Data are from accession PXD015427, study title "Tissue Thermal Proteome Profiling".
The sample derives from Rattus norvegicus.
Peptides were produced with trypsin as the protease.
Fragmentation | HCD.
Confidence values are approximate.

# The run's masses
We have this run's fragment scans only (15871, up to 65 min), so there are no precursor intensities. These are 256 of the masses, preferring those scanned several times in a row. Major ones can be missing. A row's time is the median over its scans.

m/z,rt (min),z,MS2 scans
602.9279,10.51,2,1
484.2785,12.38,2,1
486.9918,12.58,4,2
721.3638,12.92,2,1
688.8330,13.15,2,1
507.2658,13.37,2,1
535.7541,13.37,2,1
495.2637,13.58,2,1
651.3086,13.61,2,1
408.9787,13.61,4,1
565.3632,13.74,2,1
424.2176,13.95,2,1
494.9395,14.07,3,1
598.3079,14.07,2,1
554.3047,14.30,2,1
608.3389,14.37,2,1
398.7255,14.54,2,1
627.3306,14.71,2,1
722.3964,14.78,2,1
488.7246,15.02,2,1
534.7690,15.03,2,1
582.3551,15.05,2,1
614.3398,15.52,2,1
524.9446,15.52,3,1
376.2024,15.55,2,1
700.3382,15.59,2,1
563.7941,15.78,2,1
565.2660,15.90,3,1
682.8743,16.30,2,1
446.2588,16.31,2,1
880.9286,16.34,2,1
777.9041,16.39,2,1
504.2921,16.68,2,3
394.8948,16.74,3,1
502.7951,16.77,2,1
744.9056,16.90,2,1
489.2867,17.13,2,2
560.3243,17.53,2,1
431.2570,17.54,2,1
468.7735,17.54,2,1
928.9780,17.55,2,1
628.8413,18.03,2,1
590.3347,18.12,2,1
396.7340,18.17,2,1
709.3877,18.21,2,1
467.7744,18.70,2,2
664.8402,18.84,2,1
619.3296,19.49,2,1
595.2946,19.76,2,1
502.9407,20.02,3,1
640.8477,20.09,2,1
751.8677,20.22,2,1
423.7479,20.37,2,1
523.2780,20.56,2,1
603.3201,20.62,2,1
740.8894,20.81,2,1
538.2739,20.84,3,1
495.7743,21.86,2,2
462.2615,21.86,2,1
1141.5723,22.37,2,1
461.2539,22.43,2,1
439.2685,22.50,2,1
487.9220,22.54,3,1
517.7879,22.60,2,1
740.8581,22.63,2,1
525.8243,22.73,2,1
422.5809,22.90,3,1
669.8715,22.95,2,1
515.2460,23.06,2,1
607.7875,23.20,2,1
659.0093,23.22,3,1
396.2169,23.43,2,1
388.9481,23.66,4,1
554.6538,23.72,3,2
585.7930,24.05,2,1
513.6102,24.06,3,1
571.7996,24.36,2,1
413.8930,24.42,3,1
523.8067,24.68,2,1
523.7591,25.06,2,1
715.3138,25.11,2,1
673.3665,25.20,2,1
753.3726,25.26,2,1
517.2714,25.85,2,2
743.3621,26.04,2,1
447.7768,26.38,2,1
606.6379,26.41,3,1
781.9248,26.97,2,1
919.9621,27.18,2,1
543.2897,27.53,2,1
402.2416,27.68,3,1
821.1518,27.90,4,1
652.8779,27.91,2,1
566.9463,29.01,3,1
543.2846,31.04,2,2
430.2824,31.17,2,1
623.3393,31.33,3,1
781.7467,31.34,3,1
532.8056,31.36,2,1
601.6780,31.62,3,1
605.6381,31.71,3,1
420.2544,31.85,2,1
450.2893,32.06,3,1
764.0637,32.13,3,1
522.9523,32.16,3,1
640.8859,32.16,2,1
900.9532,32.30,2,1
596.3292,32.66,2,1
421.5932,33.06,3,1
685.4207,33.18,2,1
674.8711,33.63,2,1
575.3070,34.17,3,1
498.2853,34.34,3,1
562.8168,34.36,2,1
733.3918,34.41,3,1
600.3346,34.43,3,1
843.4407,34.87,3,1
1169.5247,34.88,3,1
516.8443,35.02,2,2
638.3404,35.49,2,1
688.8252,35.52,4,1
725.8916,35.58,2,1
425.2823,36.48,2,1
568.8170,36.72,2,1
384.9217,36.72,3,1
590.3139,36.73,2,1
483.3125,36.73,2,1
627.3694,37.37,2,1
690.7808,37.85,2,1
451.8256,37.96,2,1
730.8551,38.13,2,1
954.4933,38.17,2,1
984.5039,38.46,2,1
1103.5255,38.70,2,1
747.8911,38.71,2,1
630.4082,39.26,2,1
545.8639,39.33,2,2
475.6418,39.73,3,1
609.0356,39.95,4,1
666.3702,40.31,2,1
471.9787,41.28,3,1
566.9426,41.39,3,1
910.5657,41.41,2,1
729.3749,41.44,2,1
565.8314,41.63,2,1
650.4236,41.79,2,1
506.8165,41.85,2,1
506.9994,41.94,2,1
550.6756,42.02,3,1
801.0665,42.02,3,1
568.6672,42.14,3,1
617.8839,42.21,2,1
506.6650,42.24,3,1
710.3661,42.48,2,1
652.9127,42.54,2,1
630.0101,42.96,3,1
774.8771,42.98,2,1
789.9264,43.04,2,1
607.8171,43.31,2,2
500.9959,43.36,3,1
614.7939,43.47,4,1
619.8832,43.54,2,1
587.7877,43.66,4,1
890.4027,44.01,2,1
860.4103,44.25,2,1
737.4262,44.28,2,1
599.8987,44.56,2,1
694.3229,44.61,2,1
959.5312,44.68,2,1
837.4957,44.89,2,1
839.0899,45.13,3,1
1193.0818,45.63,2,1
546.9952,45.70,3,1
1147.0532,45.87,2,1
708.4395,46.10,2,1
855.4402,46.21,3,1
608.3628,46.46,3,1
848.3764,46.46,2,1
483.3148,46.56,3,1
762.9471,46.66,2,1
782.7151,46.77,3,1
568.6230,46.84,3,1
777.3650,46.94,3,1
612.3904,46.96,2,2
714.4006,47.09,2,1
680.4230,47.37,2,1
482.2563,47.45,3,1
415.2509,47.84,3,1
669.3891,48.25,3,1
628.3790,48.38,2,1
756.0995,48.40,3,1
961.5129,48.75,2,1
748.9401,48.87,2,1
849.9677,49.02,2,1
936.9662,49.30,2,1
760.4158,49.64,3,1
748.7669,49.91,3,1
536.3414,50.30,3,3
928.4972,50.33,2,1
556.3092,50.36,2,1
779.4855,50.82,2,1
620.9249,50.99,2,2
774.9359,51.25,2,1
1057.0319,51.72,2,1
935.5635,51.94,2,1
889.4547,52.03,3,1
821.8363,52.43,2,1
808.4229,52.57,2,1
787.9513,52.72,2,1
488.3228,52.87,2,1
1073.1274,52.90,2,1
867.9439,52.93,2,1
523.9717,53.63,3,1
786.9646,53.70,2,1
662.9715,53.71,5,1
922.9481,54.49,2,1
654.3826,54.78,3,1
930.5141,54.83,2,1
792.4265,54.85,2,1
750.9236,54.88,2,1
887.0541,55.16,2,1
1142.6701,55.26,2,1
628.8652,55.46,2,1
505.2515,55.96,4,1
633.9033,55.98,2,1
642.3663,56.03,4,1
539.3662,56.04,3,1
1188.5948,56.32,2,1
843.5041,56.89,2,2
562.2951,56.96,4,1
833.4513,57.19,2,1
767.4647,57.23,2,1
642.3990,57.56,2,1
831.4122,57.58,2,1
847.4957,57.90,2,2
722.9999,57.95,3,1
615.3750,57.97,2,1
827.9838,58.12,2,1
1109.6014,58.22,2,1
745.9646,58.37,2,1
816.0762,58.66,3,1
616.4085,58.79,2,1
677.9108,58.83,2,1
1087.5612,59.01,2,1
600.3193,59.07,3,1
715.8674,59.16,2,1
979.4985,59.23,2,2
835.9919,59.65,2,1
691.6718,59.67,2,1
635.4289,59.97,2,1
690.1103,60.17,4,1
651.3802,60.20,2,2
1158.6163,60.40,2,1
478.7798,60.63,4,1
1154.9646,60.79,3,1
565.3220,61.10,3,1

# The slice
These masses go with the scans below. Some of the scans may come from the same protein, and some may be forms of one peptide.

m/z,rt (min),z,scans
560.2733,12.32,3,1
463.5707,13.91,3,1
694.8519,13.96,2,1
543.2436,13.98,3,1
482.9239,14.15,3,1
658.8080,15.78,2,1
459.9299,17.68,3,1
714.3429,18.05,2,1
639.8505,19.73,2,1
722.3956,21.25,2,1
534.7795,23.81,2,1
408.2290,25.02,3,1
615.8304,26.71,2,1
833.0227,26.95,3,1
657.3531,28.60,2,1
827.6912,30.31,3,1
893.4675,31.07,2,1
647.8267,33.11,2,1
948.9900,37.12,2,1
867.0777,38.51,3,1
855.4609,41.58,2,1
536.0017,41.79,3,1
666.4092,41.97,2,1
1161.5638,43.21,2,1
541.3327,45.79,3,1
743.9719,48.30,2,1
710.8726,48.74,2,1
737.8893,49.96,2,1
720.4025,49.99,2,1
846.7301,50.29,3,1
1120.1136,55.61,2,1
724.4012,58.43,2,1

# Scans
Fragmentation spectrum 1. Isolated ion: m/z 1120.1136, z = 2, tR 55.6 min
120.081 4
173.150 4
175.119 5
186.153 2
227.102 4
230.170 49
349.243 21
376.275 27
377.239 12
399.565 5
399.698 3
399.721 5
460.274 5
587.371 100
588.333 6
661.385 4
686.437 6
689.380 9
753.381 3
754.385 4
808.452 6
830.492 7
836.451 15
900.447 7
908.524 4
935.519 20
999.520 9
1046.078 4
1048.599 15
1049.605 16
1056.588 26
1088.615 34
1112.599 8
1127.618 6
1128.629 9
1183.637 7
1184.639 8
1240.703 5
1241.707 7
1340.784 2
Match: (tmt)-FM(ox)QTFVLAPEGSVPNK(tmt)
Confidence: 99%
Annotated peaks: 587.371 y3 | 230.170 intact tag | 376.275 y1 | 1056.588 y8 | 349.243 a1 | 935.519 b6-CH4SO | 1049.605 b7-CH4SO isotope | 836.451 b5-CH4SO | 1048.599 b7-CH4SO | 377.239 b1 | 689.380 b4-CH4SO | 999.520 b6 | 1112.599 b7 | 1184.639 b8 isotope | 1183.637 b8 | 830.492 y6 | 1241.707 y10 isotope | 900.447 b5 | 1127.618 y9 | 686.437 y4 | 588.333 b3-CH4SO | 460.274 b2-CH4SO | 1240.703 y10 | 120.081 Imm-F | 227.102 internal PE | 661.385 y11-H2O(2+) | 753.381 b4

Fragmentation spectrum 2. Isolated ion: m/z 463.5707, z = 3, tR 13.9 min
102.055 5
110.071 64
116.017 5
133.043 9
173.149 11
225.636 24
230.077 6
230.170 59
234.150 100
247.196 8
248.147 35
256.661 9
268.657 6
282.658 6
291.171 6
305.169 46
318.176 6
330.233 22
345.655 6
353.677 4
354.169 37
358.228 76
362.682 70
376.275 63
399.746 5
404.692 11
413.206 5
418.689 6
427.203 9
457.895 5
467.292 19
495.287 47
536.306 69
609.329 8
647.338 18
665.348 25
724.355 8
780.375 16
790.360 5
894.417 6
Match: (tmt)-QHNDEC(cam)K(tmt)
Confidence: 99%
Annotated peaks: 358.228 b1 | 362.682 b4(2+) | 536.306 y2 | 110.071 Imm-H | 376.275 y1 | 230.170 intact tag | 495.287 b2 | 305.169 b3(2+) | 354.169 b4-NH3(2+) | 248.147 b2(2+) | 665.348 y3 | 330.233 a1 | 467.292 a2 | 647.338 y3-H2O | 780.375 y4 | 427.203 b5(2+) | 133.043 Imm-C(cam) | 724.355 b4 | 609.329 b3 | 230.077 internal ND | 418.689 b5-NH3(2+) | 268.657 y2(2+) | 894.417 y5 | 102.055 Imm-E | 457.895 precursor-NH3(3+) | 353.677 b4-H2O(2+)

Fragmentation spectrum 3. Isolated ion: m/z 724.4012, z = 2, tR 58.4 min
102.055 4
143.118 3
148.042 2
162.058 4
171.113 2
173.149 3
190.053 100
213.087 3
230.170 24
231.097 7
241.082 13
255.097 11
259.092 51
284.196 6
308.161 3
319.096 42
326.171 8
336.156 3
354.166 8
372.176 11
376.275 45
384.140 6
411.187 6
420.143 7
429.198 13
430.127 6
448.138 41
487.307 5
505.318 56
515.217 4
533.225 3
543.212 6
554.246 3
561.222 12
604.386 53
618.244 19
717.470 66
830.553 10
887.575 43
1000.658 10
Match: (ac)-M(ox)EEIGILVEK(tmt)
Confidence: 99%
Annotated peaks: 190.053 b1 | 717.470 y4 | 505.318 y2 | 604.386 y3 | 259.092 internal EE | 376.275 y1 | 887.575 y6 | 319.096 b2 | 448.138 b3 | 230.170 intact tag | 618.244 b5 | 429.198 internal EEIG | 241.082 internal EE-H2O | 561.222 b4 | 255.097 b2-CH4SO | 372.176 internal EEI | 830.553 y5 | 1000.658 y7 | 354.166 internal EEI-H2O | 420.143 a3 | 231.097 internal EE-CO | 284.196 internal IGI | 384.140 b3-CH4SO | 430.127 b3-H2O | 543.212 b4-H2O | 487.307 y2-H2O | 162.058 a1 | 102.055 Imm-E | 554.246 b5-CH4SO | 533.225 a4 | 143.118 internal IG-CO | 171.113 internal IG

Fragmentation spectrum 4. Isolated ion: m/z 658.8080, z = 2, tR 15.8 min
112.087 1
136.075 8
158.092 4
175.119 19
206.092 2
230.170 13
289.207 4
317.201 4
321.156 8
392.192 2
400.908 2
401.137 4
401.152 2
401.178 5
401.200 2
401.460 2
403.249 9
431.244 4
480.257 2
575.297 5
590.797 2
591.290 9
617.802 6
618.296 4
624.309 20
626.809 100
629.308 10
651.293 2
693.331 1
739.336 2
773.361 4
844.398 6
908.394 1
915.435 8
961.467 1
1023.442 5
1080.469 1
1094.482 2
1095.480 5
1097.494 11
Match: (tmt)-SNM(ox)DGSAAYR
Confidence: 99%
Annotated peaks: 626.809 precursor-CH4SO(2+) | 624.309 y6 | 175.119 y1 | 230.170 intact tag | 629.308 b4-CH4SO | 403.249 a2 | 136.075 Imm-Y | 321.156 y2-NH3 | 915.435 b8-CH4SO | 844.398 b7-CH4SO | 158.092 y1-NH3 | 317.201 b1 | 289.207 a1 | 773.361 b6-CH4SO | 431.244 b2 | 739.336 y7 | 392.192 y3-NH3 | 480.257 y4 | 112.087 Imm-R-NH3 | 908.394 b7

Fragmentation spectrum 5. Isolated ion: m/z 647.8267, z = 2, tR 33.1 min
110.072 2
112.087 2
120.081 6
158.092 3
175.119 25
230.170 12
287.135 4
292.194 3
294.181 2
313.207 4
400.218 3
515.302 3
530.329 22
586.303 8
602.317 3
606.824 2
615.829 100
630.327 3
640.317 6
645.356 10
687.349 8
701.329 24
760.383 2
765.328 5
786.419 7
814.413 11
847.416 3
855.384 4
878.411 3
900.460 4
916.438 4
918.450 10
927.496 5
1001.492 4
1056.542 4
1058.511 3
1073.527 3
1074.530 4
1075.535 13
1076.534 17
Match: (tmt)-M(ox)ASDDLLER
Confidence: 99%
Annotated peaks: 615.829 precursor-CH4SO(2+) | 175.119 y1 | 701.329 b5-CH4SO | 530.329 y4 | 230.170 intact tag | 814.413 b6-CH4SO | 645.356 y5 | 918.450 y8 | 586.303 b4-CH4SO | 765.328 b5 | 927.496 b7-CH4SO | 1056.542 b8-CH4SO | 287.135 y2-NH3 | 878.411 b6 | 400.218 y3-NH3 | 847.416 y7 | 158.092 y1-NH3 | 760.383 y6 | 112.087 Imm-R-NH3

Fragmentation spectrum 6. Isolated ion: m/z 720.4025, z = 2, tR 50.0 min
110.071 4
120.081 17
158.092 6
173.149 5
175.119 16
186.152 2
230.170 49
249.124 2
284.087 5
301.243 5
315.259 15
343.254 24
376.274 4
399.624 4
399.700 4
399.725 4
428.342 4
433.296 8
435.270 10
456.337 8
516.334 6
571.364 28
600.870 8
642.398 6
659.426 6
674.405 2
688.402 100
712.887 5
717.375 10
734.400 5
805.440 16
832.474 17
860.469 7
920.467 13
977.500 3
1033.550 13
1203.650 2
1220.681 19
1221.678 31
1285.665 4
Match: (tmt)-LIDAW(diox)M(ox)GK(tmt)
Confidence: 90%
Annotated peaks: 688.402 precursor-CH4SO(2+) | 230.170 intact tag | 571.364 b3 | 343.254 b1 | 832.474 a5 | 805.440 y5-CH4SO | 315.259 a1 | 920.467 y6-CH4SO | 1033.550 y7-CH4SO | 456.337 b2 | 433.296 y2 | 860.469 b5 | 516.334 y3-CH4SO | 642.398 b4 | 734.400 y4-CH4SO | 428.342 a2 | 376.274 y1 | 399.700 y4(2+)

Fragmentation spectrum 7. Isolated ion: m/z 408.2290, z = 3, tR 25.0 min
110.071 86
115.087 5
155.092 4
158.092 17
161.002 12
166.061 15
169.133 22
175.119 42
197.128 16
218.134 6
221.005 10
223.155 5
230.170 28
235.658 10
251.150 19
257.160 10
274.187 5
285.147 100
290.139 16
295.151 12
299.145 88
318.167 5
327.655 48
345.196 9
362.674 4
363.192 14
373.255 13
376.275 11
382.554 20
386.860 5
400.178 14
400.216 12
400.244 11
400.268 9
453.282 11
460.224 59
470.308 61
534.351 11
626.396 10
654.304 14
Match: (tmt)-DDHGVPVVR
Confidence: 99%
Annotated peaks: 299.145 b3(2+) | 110.071 Imm-H | 470.308 y4 | 460.224 b2 | 327.655 b4(2+) | 175.119 y1 | 230.170 intact tag | 169.133 internal VP-CO | 158.092 y1-NH3 | 290.139 b3-H2O(2+) | 197.128 internal VP | 654.304 b4 | 373.255 y3 | 453.282 y4-NH3 | 626.396 y6 | 235.658 y4(2+) | 257.160 y2-NH3 | 345.196 b1 | 274.187 y2

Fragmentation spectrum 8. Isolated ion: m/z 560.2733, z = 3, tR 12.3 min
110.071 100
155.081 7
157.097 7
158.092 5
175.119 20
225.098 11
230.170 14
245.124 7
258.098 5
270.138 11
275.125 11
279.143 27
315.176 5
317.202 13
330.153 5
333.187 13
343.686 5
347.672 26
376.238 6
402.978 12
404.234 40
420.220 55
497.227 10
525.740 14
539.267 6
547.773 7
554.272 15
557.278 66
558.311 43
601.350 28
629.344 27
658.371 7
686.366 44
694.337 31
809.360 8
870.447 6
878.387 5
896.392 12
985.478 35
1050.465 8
Match: (tmt)-SSPGAGPSDHHSASR
Confidence: 99%
Annotated peaks: 110.071 Imm-H | 557.278 y5 | 420.220 y4 | 686.366 b6 | 558.311 b4 | 404.234 b2 | 985.478 b9 | 694.337 y6 | 601.350 a5 | 279.143 y5(2+) | 629.344 b5 | 347.672 y6(2+) | 175.119 y1 | 554.272 precursor-H2O(3+) | 525.740 y10(2+) | 230.170 intact tag | 333.187 y3 | 317.202 b1 | 896.392 y8 | 275.125 internal HH | 225.098 internal HS | 270.138 y5-H2O(2+) | 497.227 y9(2+) | 809.360 y7 | 1050.465 y10 | 155.081 internal PG | 245.124 y2-NH3 | 658.371 a6 | 870.447 b8 | 376.238 a2 | 539.267 y5-H2O | 315.176 y3-H2O | 158.092 y1-NH3 | 878.387 y8-H2O

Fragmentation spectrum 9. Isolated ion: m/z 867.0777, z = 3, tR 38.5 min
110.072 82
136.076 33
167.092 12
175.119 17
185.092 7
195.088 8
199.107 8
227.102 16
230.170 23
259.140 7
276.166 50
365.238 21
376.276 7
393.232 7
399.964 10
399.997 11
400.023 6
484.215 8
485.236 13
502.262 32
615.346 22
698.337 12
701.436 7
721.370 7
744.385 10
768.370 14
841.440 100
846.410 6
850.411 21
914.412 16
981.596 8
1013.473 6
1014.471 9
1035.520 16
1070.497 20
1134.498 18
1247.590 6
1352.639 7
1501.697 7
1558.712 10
Match: (tmt)-YM(ox)SASEYGITTDGHPEIPETR
Confidence: 99%
Annotated peaks: 841.440 y7 | 110.072 Imm-H | 276.166 y2 | 136.076 Imm-Y | 502.262 y4 | 230.170 intact tag | 615.346 y5 | 850.411 b6-CH4SO | 365.238 a1 | 1070.497 b8-CH4SO | 1134.498 b8 | 175.119 y1 | 1035.520 y9 | 914.412 b6 | 227.102 internal PE | 485.236 y4-NH3 | 167.092 internal GH-CO | 698.337 b4 | 744.385 y6 | 195.088 internal GH | 199.107 internal PE-CO | 721.370 b5-CH4SO | 1352.639 y12 | 393.232 b1 | 259.140 y2-NH3 | 1247.590 b9 | 1013.473 b7-CH4SO

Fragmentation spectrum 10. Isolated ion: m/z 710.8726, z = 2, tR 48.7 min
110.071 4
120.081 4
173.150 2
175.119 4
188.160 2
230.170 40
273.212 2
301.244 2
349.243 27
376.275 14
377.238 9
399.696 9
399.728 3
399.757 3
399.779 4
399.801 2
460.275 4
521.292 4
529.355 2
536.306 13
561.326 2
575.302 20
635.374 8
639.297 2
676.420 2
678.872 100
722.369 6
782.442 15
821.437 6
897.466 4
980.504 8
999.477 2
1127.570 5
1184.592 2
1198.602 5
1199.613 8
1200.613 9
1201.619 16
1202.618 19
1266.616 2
Match: (tmt)-FM(ox)DFVC(cam)K(tmt)
Confidence: 99%
Annotated peaks: 678.872 precursor-CH4SO(2+) | 230.170 intact tag | 349.243 a1 | 575.302 b3-CH4SO | 782.442 y4 | 376.275 y1 | 536.306 y2 | 377.238 b1 | 635.374 y3 | 980.504 y6-CH4SO | 821.437 b5-CH4SO | 722.369 b4-CH4SO | 897.466 y5 | 120.081 Imm-F | 460.275 b2-CH4SO | 639.297 b3

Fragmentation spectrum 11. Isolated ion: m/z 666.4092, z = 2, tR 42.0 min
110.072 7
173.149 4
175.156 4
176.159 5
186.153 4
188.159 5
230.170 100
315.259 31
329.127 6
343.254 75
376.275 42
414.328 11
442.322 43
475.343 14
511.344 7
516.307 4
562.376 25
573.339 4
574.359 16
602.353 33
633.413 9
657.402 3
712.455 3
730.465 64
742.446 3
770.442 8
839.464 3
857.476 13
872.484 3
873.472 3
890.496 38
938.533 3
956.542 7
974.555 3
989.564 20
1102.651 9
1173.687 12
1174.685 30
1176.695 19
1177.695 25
Match: (tmt)-LVC(cam)PASVK(tmt)
Confidence: 99%
Annotated peaks: 230.170 intact tag | 343.254 b1 | 730.465 y5 | 442.322 b2 | 376.275 y1 | 890.496 y6 | 602.353 b3 | 315.259 a1 | 562.376 y3 | 989.564 y7 | 574.359 a3 | 475.343 y2 | 857.476 b6 | 414.328 a2 | 633.413 y4 | 770.442 b5 | 956.542 b7 | 329.127 internal C(cam)PA | 742.446 a5 | 873.472 y6-NH3 | 657.402 precursor-H2O(2+) | 839.464 b6-H2O | 938.533 b7-H2O | 712.455 y5-H2O | 872.484 y6-H2O

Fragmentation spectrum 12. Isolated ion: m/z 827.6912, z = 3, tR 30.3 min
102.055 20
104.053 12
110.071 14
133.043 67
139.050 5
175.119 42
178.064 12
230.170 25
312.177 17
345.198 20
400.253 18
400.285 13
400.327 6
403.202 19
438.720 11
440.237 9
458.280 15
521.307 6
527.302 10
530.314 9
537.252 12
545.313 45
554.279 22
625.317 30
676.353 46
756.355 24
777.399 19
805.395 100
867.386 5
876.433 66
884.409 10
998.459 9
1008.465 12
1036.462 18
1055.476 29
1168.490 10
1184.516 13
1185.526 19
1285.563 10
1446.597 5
Match: (tmt)-DISMEAC(cam)C(cam)TEGNQMANQHR
Confidence: 99%
Annotated peaks: 805.395 b5 | 133.043 Imm-C(cam) | 876.433 b6 | 676.353 b4 | 545.313 b3 | 175.119 y1 | 625.317 y5 | 1055.476 y9 | 230.170 intact tag | 756.355 y6 | 554.279 y4 | 102.055 Imm-E | 345.198 b1 | 777.399 a5 | 1036.462 b7 | 312.177 y2 | 458.280 b2 | 110.071 Imm-H | 1184.516 y10 | 1008.465 a7 | 104.053 Imm-M | 537.252 y4-NH3 | 884.409 y7 | 527.302 b3-H2O | 1285.563 y11 | 998.459 y8 | 440.237 y3 | 867.386 y7-NH3

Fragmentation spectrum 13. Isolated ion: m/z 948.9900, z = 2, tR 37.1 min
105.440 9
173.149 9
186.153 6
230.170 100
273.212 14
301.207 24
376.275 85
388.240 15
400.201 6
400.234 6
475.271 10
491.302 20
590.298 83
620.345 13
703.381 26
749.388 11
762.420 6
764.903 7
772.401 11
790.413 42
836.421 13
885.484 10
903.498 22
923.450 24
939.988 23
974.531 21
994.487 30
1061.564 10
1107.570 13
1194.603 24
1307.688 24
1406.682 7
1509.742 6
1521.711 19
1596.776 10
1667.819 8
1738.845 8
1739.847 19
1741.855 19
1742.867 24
Match: (tmt)-ASSDLSIASSEEDK(tmt)
Confidence: 99%
Annotated peaks: 230.170 intact tag | 376.275 y1 | 590.298 b4 | 790.413 b6 | 994.487 y7 | 703.381 b5 | 923.450 y6 | 301.207 b1 | 1307.688 y10 | 1194.603 y9 | 939.988 precursor-H2O(2+) | 903.498 b7 | 974.531 b8 | 491.302 y2 | 1521.711 b13 | 388.240 b2 | 273.212 a1 | 620.345 y3 | 836.421 y5 | 1107.570 y8 | 772.401 b6-H2O | 749.388 y4 | 1061.564 b9 | 885.484 b7-H2O | 475.271 b3 | 1596.776 y13 | 1406.682 b12 | 1509.742 y12 | 762.420 a6

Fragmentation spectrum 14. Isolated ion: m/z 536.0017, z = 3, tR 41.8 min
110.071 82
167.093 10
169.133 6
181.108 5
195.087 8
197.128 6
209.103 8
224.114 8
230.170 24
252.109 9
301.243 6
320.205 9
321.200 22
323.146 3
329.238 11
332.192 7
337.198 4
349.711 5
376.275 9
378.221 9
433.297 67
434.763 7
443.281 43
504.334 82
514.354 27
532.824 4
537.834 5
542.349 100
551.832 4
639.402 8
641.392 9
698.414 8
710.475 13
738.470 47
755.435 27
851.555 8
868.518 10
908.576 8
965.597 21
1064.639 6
Match: (tmt)-VNVPVIGGHAGK(tmt)
Confidence: 99%
Annotated peaks: 542.349 b3 | 110.071 Imm-H | 504.334 y3 | 433.297 y2 | 738.470 b5 | 443.281 b2 | 755.435 y6 | 514.354 a3 | 230.170 intact tag | 321.200 y4(2+) | 965.597 b8 | 710.475 a5 | 329.238 b1 | 868.518 y7 | 167.093 internal GH-CO | 378.221 y6(2+) | 376.275 y1 | 641.392 y4 | 252.109 internal GGH | 851.555 b6 | 639.402 b4 | 908.576 b7 | 209.103 internal HA | 195.087 internal GH | 698.414 y5 | 434.763 y7(2+) | 301.243 a1 | 197.128 internal VP | 169.133 internal VP-CO | 1064.639 y9 | 349.711 y5(2+) | 181.108 internal HA-CO | 532.824 y9(2+) | 551.832 b9(2+) | 323.146 internal GGHA

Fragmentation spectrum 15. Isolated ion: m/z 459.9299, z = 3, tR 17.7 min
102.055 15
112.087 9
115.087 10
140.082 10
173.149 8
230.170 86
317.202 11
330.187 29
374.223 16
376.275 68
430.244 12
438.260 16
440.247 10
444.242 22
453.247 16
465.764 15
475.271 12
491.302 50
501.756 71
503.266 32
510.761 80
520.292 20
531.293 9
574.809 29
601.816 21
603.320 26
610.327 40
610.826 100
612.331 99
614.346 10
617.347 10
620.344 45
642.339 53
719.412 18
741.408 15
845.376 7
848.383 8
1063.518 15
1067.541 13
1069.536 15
Match: (tmt)-SGERVEDK(tmt)
Confidence: 99%
Annotated peaks: 230.170 intact tag | 501.756 b7(2+) | 376.275 y1 | 642.339 b4-NH3 | 491.302 y2 | 620.344 y3 | 503.266 b3 | 330.187 b4(2+) | 603.320 y3-NH3 | 444.242 b6(2+) | 719.412 y4 | 438.260 y5(2+) | 374.223 b2 | 741.408 b5-NH3 | 102.055 Imm-E | 475.271 a3 | 317.202 b1 | 531.293 y7(2+) | 112.087 Imm-R-NH3

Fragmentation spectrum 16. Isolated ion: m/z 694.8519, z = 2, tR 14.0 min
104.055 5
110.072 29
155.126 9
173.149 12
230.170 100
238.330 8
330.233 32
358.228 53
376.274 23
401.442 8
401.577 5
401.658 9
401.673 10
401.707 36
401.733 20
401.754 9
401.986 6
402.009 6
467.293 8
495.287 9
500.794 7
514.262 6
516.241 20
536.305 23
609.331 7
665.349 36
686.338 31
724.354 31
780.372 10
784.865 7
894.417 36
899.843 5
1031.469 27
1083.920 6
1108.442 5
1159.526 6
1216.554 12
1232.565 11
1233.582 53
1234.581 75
The same neutral mass as scan 2, in a different charge state and at about the same time. The peaks in common include that scan's b2, b3, b4, y1, y2, y3, y4 and y5.
Match: (tmt)-QHNDEC(cam)K(tmt)
Confidence: 99%
Annotated peaks: 230.170 intact tag | 358.228 b1 | 894.417 y5 | 665.349 y3 | 330.233 a1 | 724.354 b4 | 686.338 precursor-NH3(2+) | 110.072 Imm-H | 1031.469 y6 | 376.274 y1 | 536.305 y2 | 516.241 y6(2+) | 780.372 y4 | 495.287 b2 | 467.293 a2 | 609.331 b3

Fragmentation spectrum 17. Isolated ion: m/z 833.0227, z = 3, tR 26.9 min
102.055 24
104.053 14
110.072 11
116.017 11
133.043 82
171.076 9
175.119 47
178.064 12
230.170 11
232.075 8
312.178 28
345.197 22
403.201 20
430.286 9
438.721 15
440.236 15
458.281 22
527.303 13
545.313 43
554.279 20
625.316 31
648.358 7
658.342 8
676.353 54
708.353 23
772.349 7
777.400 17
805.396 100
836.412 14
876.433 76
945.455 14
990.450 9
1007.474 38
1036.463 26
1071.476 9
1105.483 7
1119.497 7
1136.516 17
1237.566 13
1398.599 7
Compared with scan 12, the neutral mass is about 15.99 Da heavier. Shared peaks include that scan's b5, b6, b7, y1, y2, y3, y4 and y5. Moved by the same mass: that scan's y6 to 772.349, y9 to 1071.476.
Match: (tmt)-DISMEAC(cam)C(cam)TEGNQM(ox)ANQHR
Confidence: 99%
Annotated peaks: 805.396 b5 | 133.043 Imm-C(cam) | 876.433 b6 | 676.353 b4 | 175.119 y1 | 545.313 b3 | 1007.474 y9-CH4SO | 625.316 y5 | 312.178 y2 | 1036.463 b7 | 102.055 Imm-E | 708.353 y6-CH4SO | 345.197 b1 | 458.281 b2 | 554.279 y4 | 1136.516 y10-CH4SO | 777.400 a5 | 440.236 y3 | 836.412 y7-CH4SO | 104.053 Imm-M | 1237.566 y11-CH4SO | 527.303 b3-H2O | 110.072 Imm-H | 230.170 intact tag | 1071.476 y9 | 430.286 a2 | 658.342 b4-H2O | 232.075 internal AC(cam) | 648.358 a4 | 772.349 y6

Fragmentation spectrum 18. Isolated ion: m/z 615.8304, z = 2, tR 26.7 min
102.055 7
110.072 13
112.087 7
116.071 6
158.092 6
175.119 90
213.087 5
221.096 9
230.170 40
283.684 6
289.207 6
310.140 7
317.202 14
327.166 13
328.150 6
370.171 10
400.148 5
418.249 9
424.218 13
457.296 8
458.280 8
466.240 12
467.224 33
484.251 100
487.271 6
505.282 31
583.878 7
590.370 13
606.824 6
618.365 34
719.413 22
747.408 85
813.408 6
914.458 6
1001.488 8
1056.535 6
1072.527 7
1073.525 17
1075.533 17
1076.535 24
Match: (tmt)-STSLEPPDR
Confidence: 99%
Annotated peaks: 484.251 y4 | 175.119 y1 | 747.408 b5 | 230.170 intact tag | 618.365 b4 | 467.224 y4-NH3 | 505.282 b3 | 719.413 a5 | 317.202 b1 | 590.370 a4 | 466.240 y4-H2O | 370.171 y3-NH3 | 418.249 b2 | 112.087 Imm-R-NH3 | 310.140 internal PPD | 102.055 Imm-E | 1056.535 b8 | 158.092 y1-NH3 | 606.824 precursor-H2O(2+) | 813.408 y7 | 914.458 y8 | 487.271 b3-H2O | 289.207 a1 | 213.087 internal PD

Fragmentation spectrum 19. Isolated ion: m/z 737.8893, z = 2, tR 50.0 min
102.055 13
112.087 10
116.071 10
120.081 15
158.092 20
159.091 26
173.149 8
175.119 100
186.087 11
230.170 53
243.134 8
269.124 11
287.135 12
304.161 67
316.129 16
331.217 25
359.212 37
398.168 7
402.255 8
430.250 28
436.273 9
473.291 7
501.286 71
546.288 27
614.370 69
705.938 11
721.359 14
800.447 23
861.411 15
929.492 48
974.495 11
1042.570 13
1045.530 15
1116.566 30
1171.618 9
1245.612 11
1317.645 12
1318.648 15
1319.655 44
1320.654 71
Match: (tmt)-EAAIWELEER
Confidence: 99%
Annotated peaks: 175.119 y1 | 501.286 b3 | 614.370 b4 | 304.161 y2 | 230.170 intact tag | 929.492 b6 | 359.212 b1 | 1116.566 y9 | 430.250 b2 | 546.288 y4 | 159.091 Imm-W | 331.217 a1 | 800.447 b5 | 158.092 y1-NH3 | 316.129 internal WE | 861.411 y6 | 1045.530 y8 | 102.055 Imm-E | 1042.570 b7 | 287.135 y2-NH3 | 974.495 y7 | 112.087 Imm-R-NH3 | 1171.618 b8 | 243.134 internal EL | 402.255 a2 | 473.291 a3

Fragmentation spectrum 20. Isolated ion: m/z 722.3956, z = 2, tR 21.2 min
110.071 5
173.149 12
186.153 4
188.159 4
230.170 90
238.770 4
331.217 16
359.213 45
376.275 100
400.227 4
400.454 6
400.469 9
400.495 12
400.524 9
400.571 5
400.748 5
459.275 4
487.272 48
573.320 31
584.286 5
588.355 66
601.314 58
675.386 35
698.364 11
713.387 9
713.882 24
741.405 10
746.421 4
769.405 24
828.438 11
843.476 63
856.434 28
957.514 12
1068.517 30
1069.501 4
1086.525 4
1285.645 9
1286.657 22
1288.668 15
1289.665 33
Match: (tmt)-EQNPASPDK(tmt)
Confidence: 99%
Annotated peaks: 376.275 y1 | 230.170 intact tag | 588.355 y3 | 843.476 y6 | 601.314 b3 | 487.272 b2 | 359.213 b1 | 675.386 y4 | 573.320 a3 | 1068.517 b8 | 856.434 b6 | 713.882 precursor-NH3(2+) | 769.405 b5 | 331.217 a1 | 957.514 y7 | 698.364 b4 | 828.438 a6 | 741.405 a5 | 713.387 precursor-H2O(2+) | 584.286 b3-NH3 | 459.275 a2 | 746.421 y5

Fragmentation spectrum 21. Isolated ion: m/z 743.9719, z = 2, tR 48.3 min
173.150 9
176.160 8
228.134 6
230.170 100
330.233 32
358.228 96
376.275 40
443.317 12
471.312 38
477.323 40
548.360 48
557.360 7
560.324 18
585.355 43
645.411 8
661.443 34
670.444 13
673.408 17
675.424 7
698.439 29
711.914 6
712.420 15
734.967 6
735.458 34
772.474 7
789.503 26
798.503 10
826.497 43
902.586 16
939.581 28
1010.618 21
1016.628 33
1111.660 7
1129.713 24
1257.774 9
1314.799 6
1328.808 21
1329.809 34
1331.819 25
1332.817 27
Match: (tmt)-QINLQLATK(tmt)
Confidence: 99%
Annotated peaks: 230.170 intact tag | 358.228 b1 | 548.360 y3 | 585.355 b3 | 826.497 b5 | 376.275 y1 | 477.323 y2 | 471.312 b2 | 735.458 precursor-NH3(2+) | 661.443 y4 | 1016.628 y7 | 330.233 a1 | 698.439 b4 | 939.581 b6 | 789.503 y5 | 1129.713 y8 | 1010.618 b7 | 902.586 y6 | 670.444 a4 | 443.317 a2 | 798.503 a5 | 557.360 a3 | 772.474 y5-NH3 | 1111.660 b8 | 228.134 internal IN | 734.967 precursor-H2O(2+)

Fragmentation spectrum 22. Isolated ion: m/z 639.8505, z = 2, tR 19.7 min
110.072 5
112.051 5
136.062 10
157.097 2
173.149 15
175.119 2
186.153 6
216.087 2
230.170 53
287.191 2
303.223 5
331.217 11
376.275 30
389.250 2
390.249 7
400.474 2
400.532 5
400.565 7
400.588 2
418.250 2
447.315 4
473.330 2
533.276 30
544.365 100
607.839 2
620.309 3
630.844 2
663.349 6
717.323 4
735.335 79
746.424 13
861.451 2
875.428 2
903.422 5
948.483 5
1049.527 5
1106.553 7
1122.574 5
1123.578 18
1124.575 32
Match: (tmt)-TSDSDPAK(tmt)
Confidence: 99%
Annotated peaks: 544.365 y3 | 735.335 b5 | 230.170 intact tag | 533.276 b3 | 376.275 y1 | 746.424 y5 | 331.217 b1 | 948.483 y7 | 303.223 a1 | 903.422 b7 | 447.315 y2 | 717.323 b5-H2O | 620.309 b4 | 418.250 b2 | 630.844 precursor-H2O(2+) | 861.451 y6 | 875.428 a7

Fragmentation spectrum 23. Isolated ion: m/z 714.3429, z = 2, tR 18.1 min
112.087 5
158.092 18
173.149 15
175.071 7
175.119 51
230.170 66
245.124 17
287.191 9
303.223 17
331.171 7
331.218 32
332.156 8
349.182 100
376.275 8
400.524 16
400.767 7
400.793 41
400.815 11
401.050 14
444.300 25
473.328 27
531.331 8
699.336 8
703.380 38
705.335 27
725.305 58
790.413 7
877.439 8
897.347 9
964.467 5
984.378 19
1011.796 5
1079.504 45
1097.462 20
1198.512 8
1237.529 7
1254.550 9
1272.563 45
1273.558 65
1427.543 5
Match: (tmt)-TLSGDSSSDSSR
Confidence: 99%
Annotated peaks: 349.182 y3 | 230.170 intact tag | 725.305 y7 | 175.119 y1 | 1079.504 b9 | 703.380 b5 | 331.218 b1 | 705.335 precursor-H2O(2+) | 444.300 b2 | 1097.462 y11 | 984.378 y10 | 158.092 y1-NH3 | 303.223 a1 | 245.124 y2-NH3 | 897.347 y9 | 877.439 b7 | 531.331 b3 | 332.156 y3-NH3 | 331.171 y3-H2O | 175.071 internal SS | 790.413 b6 | 964.467 b8 | 112.087 Imm-R-NH3

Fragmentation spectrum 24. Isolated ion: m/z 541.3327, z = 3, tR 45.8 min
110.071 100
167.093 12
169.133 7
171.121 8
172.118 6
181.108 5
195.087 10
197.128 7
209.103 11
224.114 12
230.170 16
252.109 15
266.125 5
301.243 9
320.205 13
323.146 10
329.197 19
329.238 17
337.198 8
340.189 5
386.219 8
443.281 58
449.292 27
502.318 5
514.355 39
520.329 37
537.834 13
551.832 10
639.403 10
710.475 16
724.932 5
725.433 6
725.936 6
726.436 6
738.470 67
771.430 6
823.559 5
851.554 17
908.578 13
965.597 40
Match: unidentified

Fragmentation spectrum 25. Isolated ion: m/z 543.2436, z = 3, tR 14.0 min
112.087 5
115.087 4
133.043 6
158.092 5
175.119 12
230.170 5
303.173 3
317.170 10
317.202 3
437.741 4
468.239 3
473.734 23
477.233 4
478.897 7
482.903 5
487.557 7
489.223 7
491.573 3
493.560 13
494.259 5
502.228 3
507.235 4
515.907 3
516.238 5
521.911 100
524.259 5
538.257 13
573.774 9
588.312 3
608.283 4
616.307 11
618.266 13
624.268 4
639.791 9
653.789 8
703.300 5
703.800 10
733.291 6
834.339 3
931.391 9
Match: (tmt)-SC(cam)RPTDEAC(cam)M(ox)R
Confidence: 99%
Annotated peaks: 521.911 precursor-CH4SO(3+) | 473.734 b6(2+) | 618.266 y5-CH4SO | 538.257 b7(2+) | 175.119 y1 | 616.307 b3-NH3 | 317.170 b3(2+) | 573.774 b8(2+) | 931.391 y8-CH4SO | 653.789 b9(2+) | 489.223 y4-CH4SO | 133.043 Imm-C(cam) | 733.291 y6-CH4SO | 112.087 Imm-R-NH3 | 230.170 intact tag | 158.092 y1-NH3 | 477.233 b2 | 834.339 y7-CH4SO | 317.202 b1

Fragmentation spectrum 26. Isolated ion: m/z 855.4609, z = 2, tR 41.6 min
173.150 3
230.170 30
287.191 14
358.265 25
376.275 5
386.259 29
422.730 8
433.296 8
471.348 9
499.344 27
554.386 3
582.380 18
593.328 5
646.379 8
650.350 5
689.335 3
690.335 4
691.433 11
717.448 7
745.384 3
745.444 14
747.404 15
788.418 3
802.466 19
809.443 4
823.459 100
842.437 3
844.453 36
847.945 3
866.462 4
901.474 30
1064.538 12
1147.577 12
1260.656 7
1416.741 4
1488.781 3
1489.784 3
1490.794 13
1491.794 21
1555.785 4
Match: (tmt)-GVLM(ox)YGPPGC(cam)GK(tmt)
Confidence: 99%
Annotated peaks: 823.459 precursor-CH4SO(2+) | 844.453 y6 | 901.474 y7 | 230.170 intact tag | 386.259 b2 | 499.344 b3 | 358.265 a2 | 802.466 b6-CH4SO | 582.380 b4-CH4SO | 747.404 y5 | 287.191 b1 | 745.444 b5-CH4SO | 1147.577 y9-CH4SO | 1064.538 y8 | 471.348 a3 | 433.296 y2 | 422.730 y6(2+) | 646.379 b4 | 1260.656 y10-CH4SO | 376.275 y1 | 650.350 y4 | 593.328 y3 | 866.462 b6 | 809.443 b5

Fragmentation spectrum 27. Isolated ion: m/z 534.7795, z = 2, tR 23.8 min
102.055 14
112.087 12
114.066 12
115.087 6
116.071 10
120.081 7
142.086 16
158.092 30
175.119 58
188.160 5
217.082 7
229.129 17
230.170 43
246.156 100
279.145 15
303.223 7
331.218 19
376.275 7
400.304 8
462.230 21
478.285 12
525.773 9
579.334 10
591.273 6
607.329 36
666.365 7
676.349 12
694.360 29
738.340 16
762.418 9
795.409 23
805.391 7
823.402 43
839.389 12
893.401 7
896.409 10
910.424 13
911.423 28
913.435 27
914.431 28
Match: (tmt)-TFESEAR
Confidence: 99%
Annotated peaks: 246.156 y2 | 175.119 y1 | 230.170 intact tag | 823.402 b5 | 607.329 b3 | 158.092 y1-NH3 | 694.360 b4 | 795.409 a5 | 462.230 y4 | 331.218 b1 | 229.129 y2-NH3 | 738.340 y6 | 102.055 Imm-E | 676.349 b4-H2O | 112.087 Imm-R-NH3 | 478.285 b2 | 579.334 a3 | 525.773 precursor-H2O(2+) | 217.082 internal ES | 120.081 Imm-F | 666.365 a4 | 303.223 a1 | 805.391 b5-H2O | 591.273 y5

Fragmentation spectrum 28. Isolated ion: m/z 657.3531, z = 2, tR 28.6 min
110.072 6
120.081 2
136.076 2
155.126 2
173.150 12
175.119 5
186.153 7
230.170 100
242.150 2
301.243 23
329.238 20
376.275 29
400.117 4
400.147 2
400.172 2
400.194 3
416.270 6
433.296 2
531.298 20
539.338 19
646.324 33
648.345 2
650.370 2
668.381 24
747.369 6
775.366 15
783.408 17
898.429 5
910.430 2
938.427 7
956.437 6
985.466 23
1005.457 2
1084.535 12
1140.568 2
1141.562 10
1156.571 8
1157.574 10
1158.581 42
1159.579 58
Match: (tmt)-VSDDEYK(tmt)
Confidence: 99%
Annotated peaks: 230.170 intact tag | 646.324 b4 | 376.275 y1 | 668.381 y3 | 301.243 a1 | 985.466 y6 | 531.298 b3 | 329.238 b1 | 539.338 y2 | 783.408 y4 | 775.366 b5 | 938.427 b6 | 747.369 a5 | 416.270 b2 | 898.429 y5 | 648.345 precursor-H2O(2+) | 910.430 a6 | 136.076 Imm-Y | 650.370 y3-H2O

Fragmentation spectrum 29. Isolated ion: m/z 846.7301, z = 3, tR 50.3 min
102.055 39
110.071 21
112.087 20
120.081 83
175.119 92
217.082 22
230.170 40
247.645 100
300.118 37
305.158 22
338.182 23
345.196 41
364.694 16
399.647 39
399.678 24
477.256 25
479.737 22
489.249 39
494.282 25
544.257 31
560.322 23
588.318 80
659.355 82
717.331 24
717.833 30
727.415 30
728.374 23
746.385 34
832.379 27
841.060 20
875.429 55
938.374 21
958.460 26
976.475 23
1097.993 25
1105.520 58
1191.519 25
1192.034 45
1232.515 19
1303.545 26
Match: (tmt)-DSGVASETEIAFFC(cam)GEDYRR
Confidence: 99%
Annotated peaks: 247.645 y3(2+) | 175.119 y1 | 120.081 Imm-F | 659.355 b5 | 588.318 b4 | 1105.520 b9 | 875.429 b7 | 345.196 b1 | 230.170 intact tag | 489.249 b3 | 102.055 Imm-E | 746.385 b6 | 717.833 y11(2+) isotope | 832.379 y13(2+) | 1303.545 y10-NH3 | 958.460 b8-H2O | 477.256 y3-NH3 | 494.282 y3 | 717.331 y11(2+) | 728.374 b6-H2O | 560.322 a4 | 976.475 b8 | 305.158 y4(2+) | 217.082 internal SE | 938.374 y7-NH3 | 841.060 precursor-NH3(3+) | 112.087 Imm-R-NH3 | 1232.515 y9-NH3

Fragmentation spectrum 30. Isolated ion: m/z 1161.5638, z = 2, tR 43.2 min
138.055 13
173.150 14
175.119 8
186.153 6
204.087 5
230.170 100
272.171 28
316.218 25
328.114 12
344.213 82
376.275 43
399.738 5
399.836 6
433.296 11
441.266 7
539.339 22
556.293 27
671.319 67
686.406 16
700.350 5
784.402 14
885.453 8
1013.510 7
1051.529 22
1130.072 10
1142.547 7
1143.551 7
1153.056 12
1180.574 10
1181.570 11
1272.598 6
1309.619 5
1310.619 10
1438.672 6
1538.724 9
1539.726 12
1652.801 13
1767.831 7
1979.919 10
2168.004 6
Match: (tmt)-NPDDITNEEYSEFYK(tmt)
Confidence: 75%
Annotated peaks: 230.170 intact tag | 344.213 b1 | 671.319 b4 | 376.275 y1 | 556.293 b3 | 316.218 a1 | 539.339 y2 | 686.406 y3 | 784.402 b5 | 328.114 internal PDD | 1153.056 precursor-NH3(2+) | 1539.726 y10 isotope | 1538.724 y10 | 885.453 b6 | 441.266 b2

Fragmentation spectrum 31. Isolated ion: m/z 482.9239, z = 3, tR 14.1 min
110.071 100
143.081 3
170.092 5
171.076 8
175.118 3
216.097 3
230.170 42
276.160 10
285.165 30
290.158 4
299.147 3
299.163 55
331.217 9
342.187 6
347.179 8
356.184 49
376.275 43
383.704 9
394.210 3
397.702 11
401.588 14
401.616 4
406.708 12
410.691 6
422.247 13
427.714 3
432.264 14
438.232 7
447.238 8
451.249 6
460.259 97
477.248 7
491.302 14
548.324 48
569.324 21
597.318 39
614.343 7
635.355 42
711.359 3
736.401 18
Match: (tmt)-TEHNTSGDK(tmt)
Confidence: 99%
Annotated peaks: 110.071 Imm-H | 460.259 b2 | 299.163 b3(2+) | 356.184 b4(2+) | 548.324 y3 | 376.275 y1 | 635.355 y4 | 230.170 intact tag | 597.318 b3 | 569.324 a3 | 736.401 y5 | 491.302 y2 | 432.264 a2 | 406.708 b5(2+) | 397.702 b5-H2O(2+) | 331.217 b1 | 347.179 b4-H2O(2+) | 477.248 precursor-NH3(3+) | 290.158 b3-H2O(2+) | 711.359 b4 | 216.097 internal NT

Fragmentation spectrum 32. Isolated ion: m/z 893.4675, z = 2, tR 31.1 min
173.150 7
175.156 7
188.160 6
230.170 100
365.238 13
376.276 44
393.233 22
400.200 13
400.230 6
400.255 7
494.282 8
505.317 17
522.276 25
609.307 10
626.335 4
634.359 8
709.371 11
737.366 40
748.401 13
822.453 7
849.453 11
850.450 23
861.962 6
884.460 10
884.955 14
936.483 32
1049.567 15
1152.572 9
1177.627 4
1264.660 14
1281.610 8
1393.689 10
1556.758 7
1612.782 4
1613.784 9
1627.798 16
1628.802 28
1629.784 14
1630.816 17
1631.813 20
Match: (tmt)-YESQLSTNEEK(tmt)
Confidence: 99%
Annotated peaks: 230.170 intact tag | 376.276 y1 | 737.366 b4 | 936.483 y6 | 522.276 b2 | 850.450 b5 | 393.233 b1 | 505.317 y2 | 1049.567 y7 | 884.955 precursor-NH3(2+) | 1264.660 y9 | 365.238 a1 | 748.401 y4 | 849.453 y5 | 709.371 a4 | 1393.689 y10 | 884.460 precursor-H2O(2+) | 609.307 b3 | 1152.572 b8 | 494.282 a2 | 634.359 y3 | 1281.610 b9 | 822.453 a5 | 1177.627 y8

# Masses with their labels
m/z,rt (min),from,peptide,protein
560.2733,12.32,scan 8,(tmt)-SSPGAGPSDHHSASR,Kdm2a
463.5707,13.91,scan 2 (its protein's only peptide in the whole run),(tmt)-QHNDEC(cam)K(tmt),Fen1 (rests on one peptide)
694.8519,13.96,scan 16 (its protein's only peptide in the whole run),(tmt)-QHNDEC(cam)K(tmt),Fen1 (rests on one peptide)
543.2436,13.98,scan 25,(tmt)-SC(cam)RPTDEAC(cam)M(ox)R,Fbln1
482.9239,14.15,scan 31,(tmt)-TEHNTSGDK(tmt),Slk
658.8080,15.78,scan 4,(tmt)-SNM(ox)DGSAAYR,Sorl1
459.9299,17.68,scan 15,(tmt)-SGERVEDK(tmt),Slk
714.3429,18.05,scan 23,(tmt)-TLSGDSSSDSSR,Kdm2a
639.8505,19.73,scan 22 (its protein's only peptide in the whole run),(tmt)-TSDSDPAK(tmt),Dap3 (rests on one peptide)
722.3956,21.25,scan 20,(tmt)-EQNPASPDK(tmt),Afap1l2
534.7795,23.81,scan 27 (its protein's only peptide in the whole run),(tmt)-TFESEAR,Svep1 (rests on one peptide)
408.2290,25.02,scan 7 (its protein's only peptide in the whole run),(tmt)-DDHGVPVVR,Cpxm2 (rests on one peptide)
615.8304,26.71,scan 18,(tmt)-STSLEPPDR,Afap1l2
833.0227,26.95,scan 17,(tmt)-DISMEAC(cam)C(cam)TEGNQM(ox)ANQHR,Fbln1
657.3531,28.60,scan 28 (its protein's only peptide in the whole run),(tmt)-VSDDEYK(tmt),Cnnm3 (rests on one peptide)
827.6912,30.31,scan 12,(tmt)-DISMEAC(cam)C(cam)TEGNQMANQHR,Fbln1
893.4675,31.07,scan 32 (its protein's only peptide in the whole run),(tmt)-YESQLSTNEEK(tmt),Slc39a6 (rests on one peptide)
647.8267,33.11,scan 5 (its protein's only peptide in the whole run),(tmt)-M(ox)ASDDLLER,Ripk1 (rests on one peptide)
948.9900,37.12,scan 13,(tmt)-ASSDLSIASSEEDK(tmt),Slk
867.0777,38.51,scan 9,(tmt)-YM(ox)SASEYGITTDGHPEIPETR,Afap1l2
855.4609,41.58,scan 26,(tmt)-GVLM(ox)YGPPGC(cam)GK(tmt),Psmc4
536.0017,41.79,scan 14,(tmt)-VNVPVIGGHAGK(tmt),Mdh2
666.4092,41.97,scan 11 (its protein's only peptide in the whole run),(tmt)-LVC(cam)PASVK(tmt),Tmem26 (rests on one peptide)
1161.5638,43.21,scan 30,(tmt)-NPDDITNEEYSEFYK(tmt) (uncertain),-
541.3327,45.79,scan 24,no label,-
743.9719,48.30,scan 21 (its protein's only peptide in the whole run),(tmt)-QINLQLATK(tmt),Hvcn1 (rests on one peptide)
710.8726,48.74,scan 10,(tmt)-FM(ox)DFVC(cam)K(tmt),Sorl1
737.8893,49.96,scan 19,(tmt)-EAAIWELEER,Slk
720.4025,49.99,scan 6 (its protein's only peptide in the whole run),(tmt)-LIDAW(diox)M(ox)GK(tmt),Recql (rests on one peptide)
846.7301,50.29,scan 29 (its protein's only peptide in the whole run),(tmt)-DSGVASETEIAFFC(cam)GEDYRR,C13h2orf76 (rests on one peptide)
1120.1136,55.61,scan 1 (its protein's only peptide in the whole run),(tmt)-FM(ox)QTFVLAPEGSVPNK(tmt),G3bp2 (rests on one peptide)
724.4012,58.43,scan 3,(ac)-M(ox)EEIGILVEK(tmt),Psmc4

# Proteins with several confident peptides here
- Scans 3 and 26: 2 peptides of 26S proteasome regulatory subunit 6B (Psmc4, Q63570). These scans cover residues 1-10 and 201-212 of its 418 residues.
- Scans 4 and 10: 2 peptides of Sortilin-related receptor (Sorl1, P0DSP1). These scans cover residues 905-914 and 1278-1284 of its 2215 residues.
- Scans 8 and 23: 2 peptides of [histone H3]-dimethyl-L-lysine(36) demethylase (Kdm2a, A6HYX1). These scans cover residues 420-431 and 739-753 of its 1161 residues.
- Scans 9, 18 and 20: 3 peptides of Actin filament-associated protein 1-like 2 (Afap1l2, A0A8I5ZSJ9). These scans cover residues 95-103, 332-352 and 375-383 of its 862 residues.
- Scans 12, 17 and 25: 2 peptides of Fibulin-1 (Fbln1, D3ZQ25). These scans cover residues 30-48 and 582-592 of its 705 residues.
- Scans 13, 15, 19 and 31: 4 peptides of STE20-like serine/threonine-protein kinase (Slk, O08815). These scans cover residues 339-352, 367-375, 600-607 and 973-982 of its 1206 residues.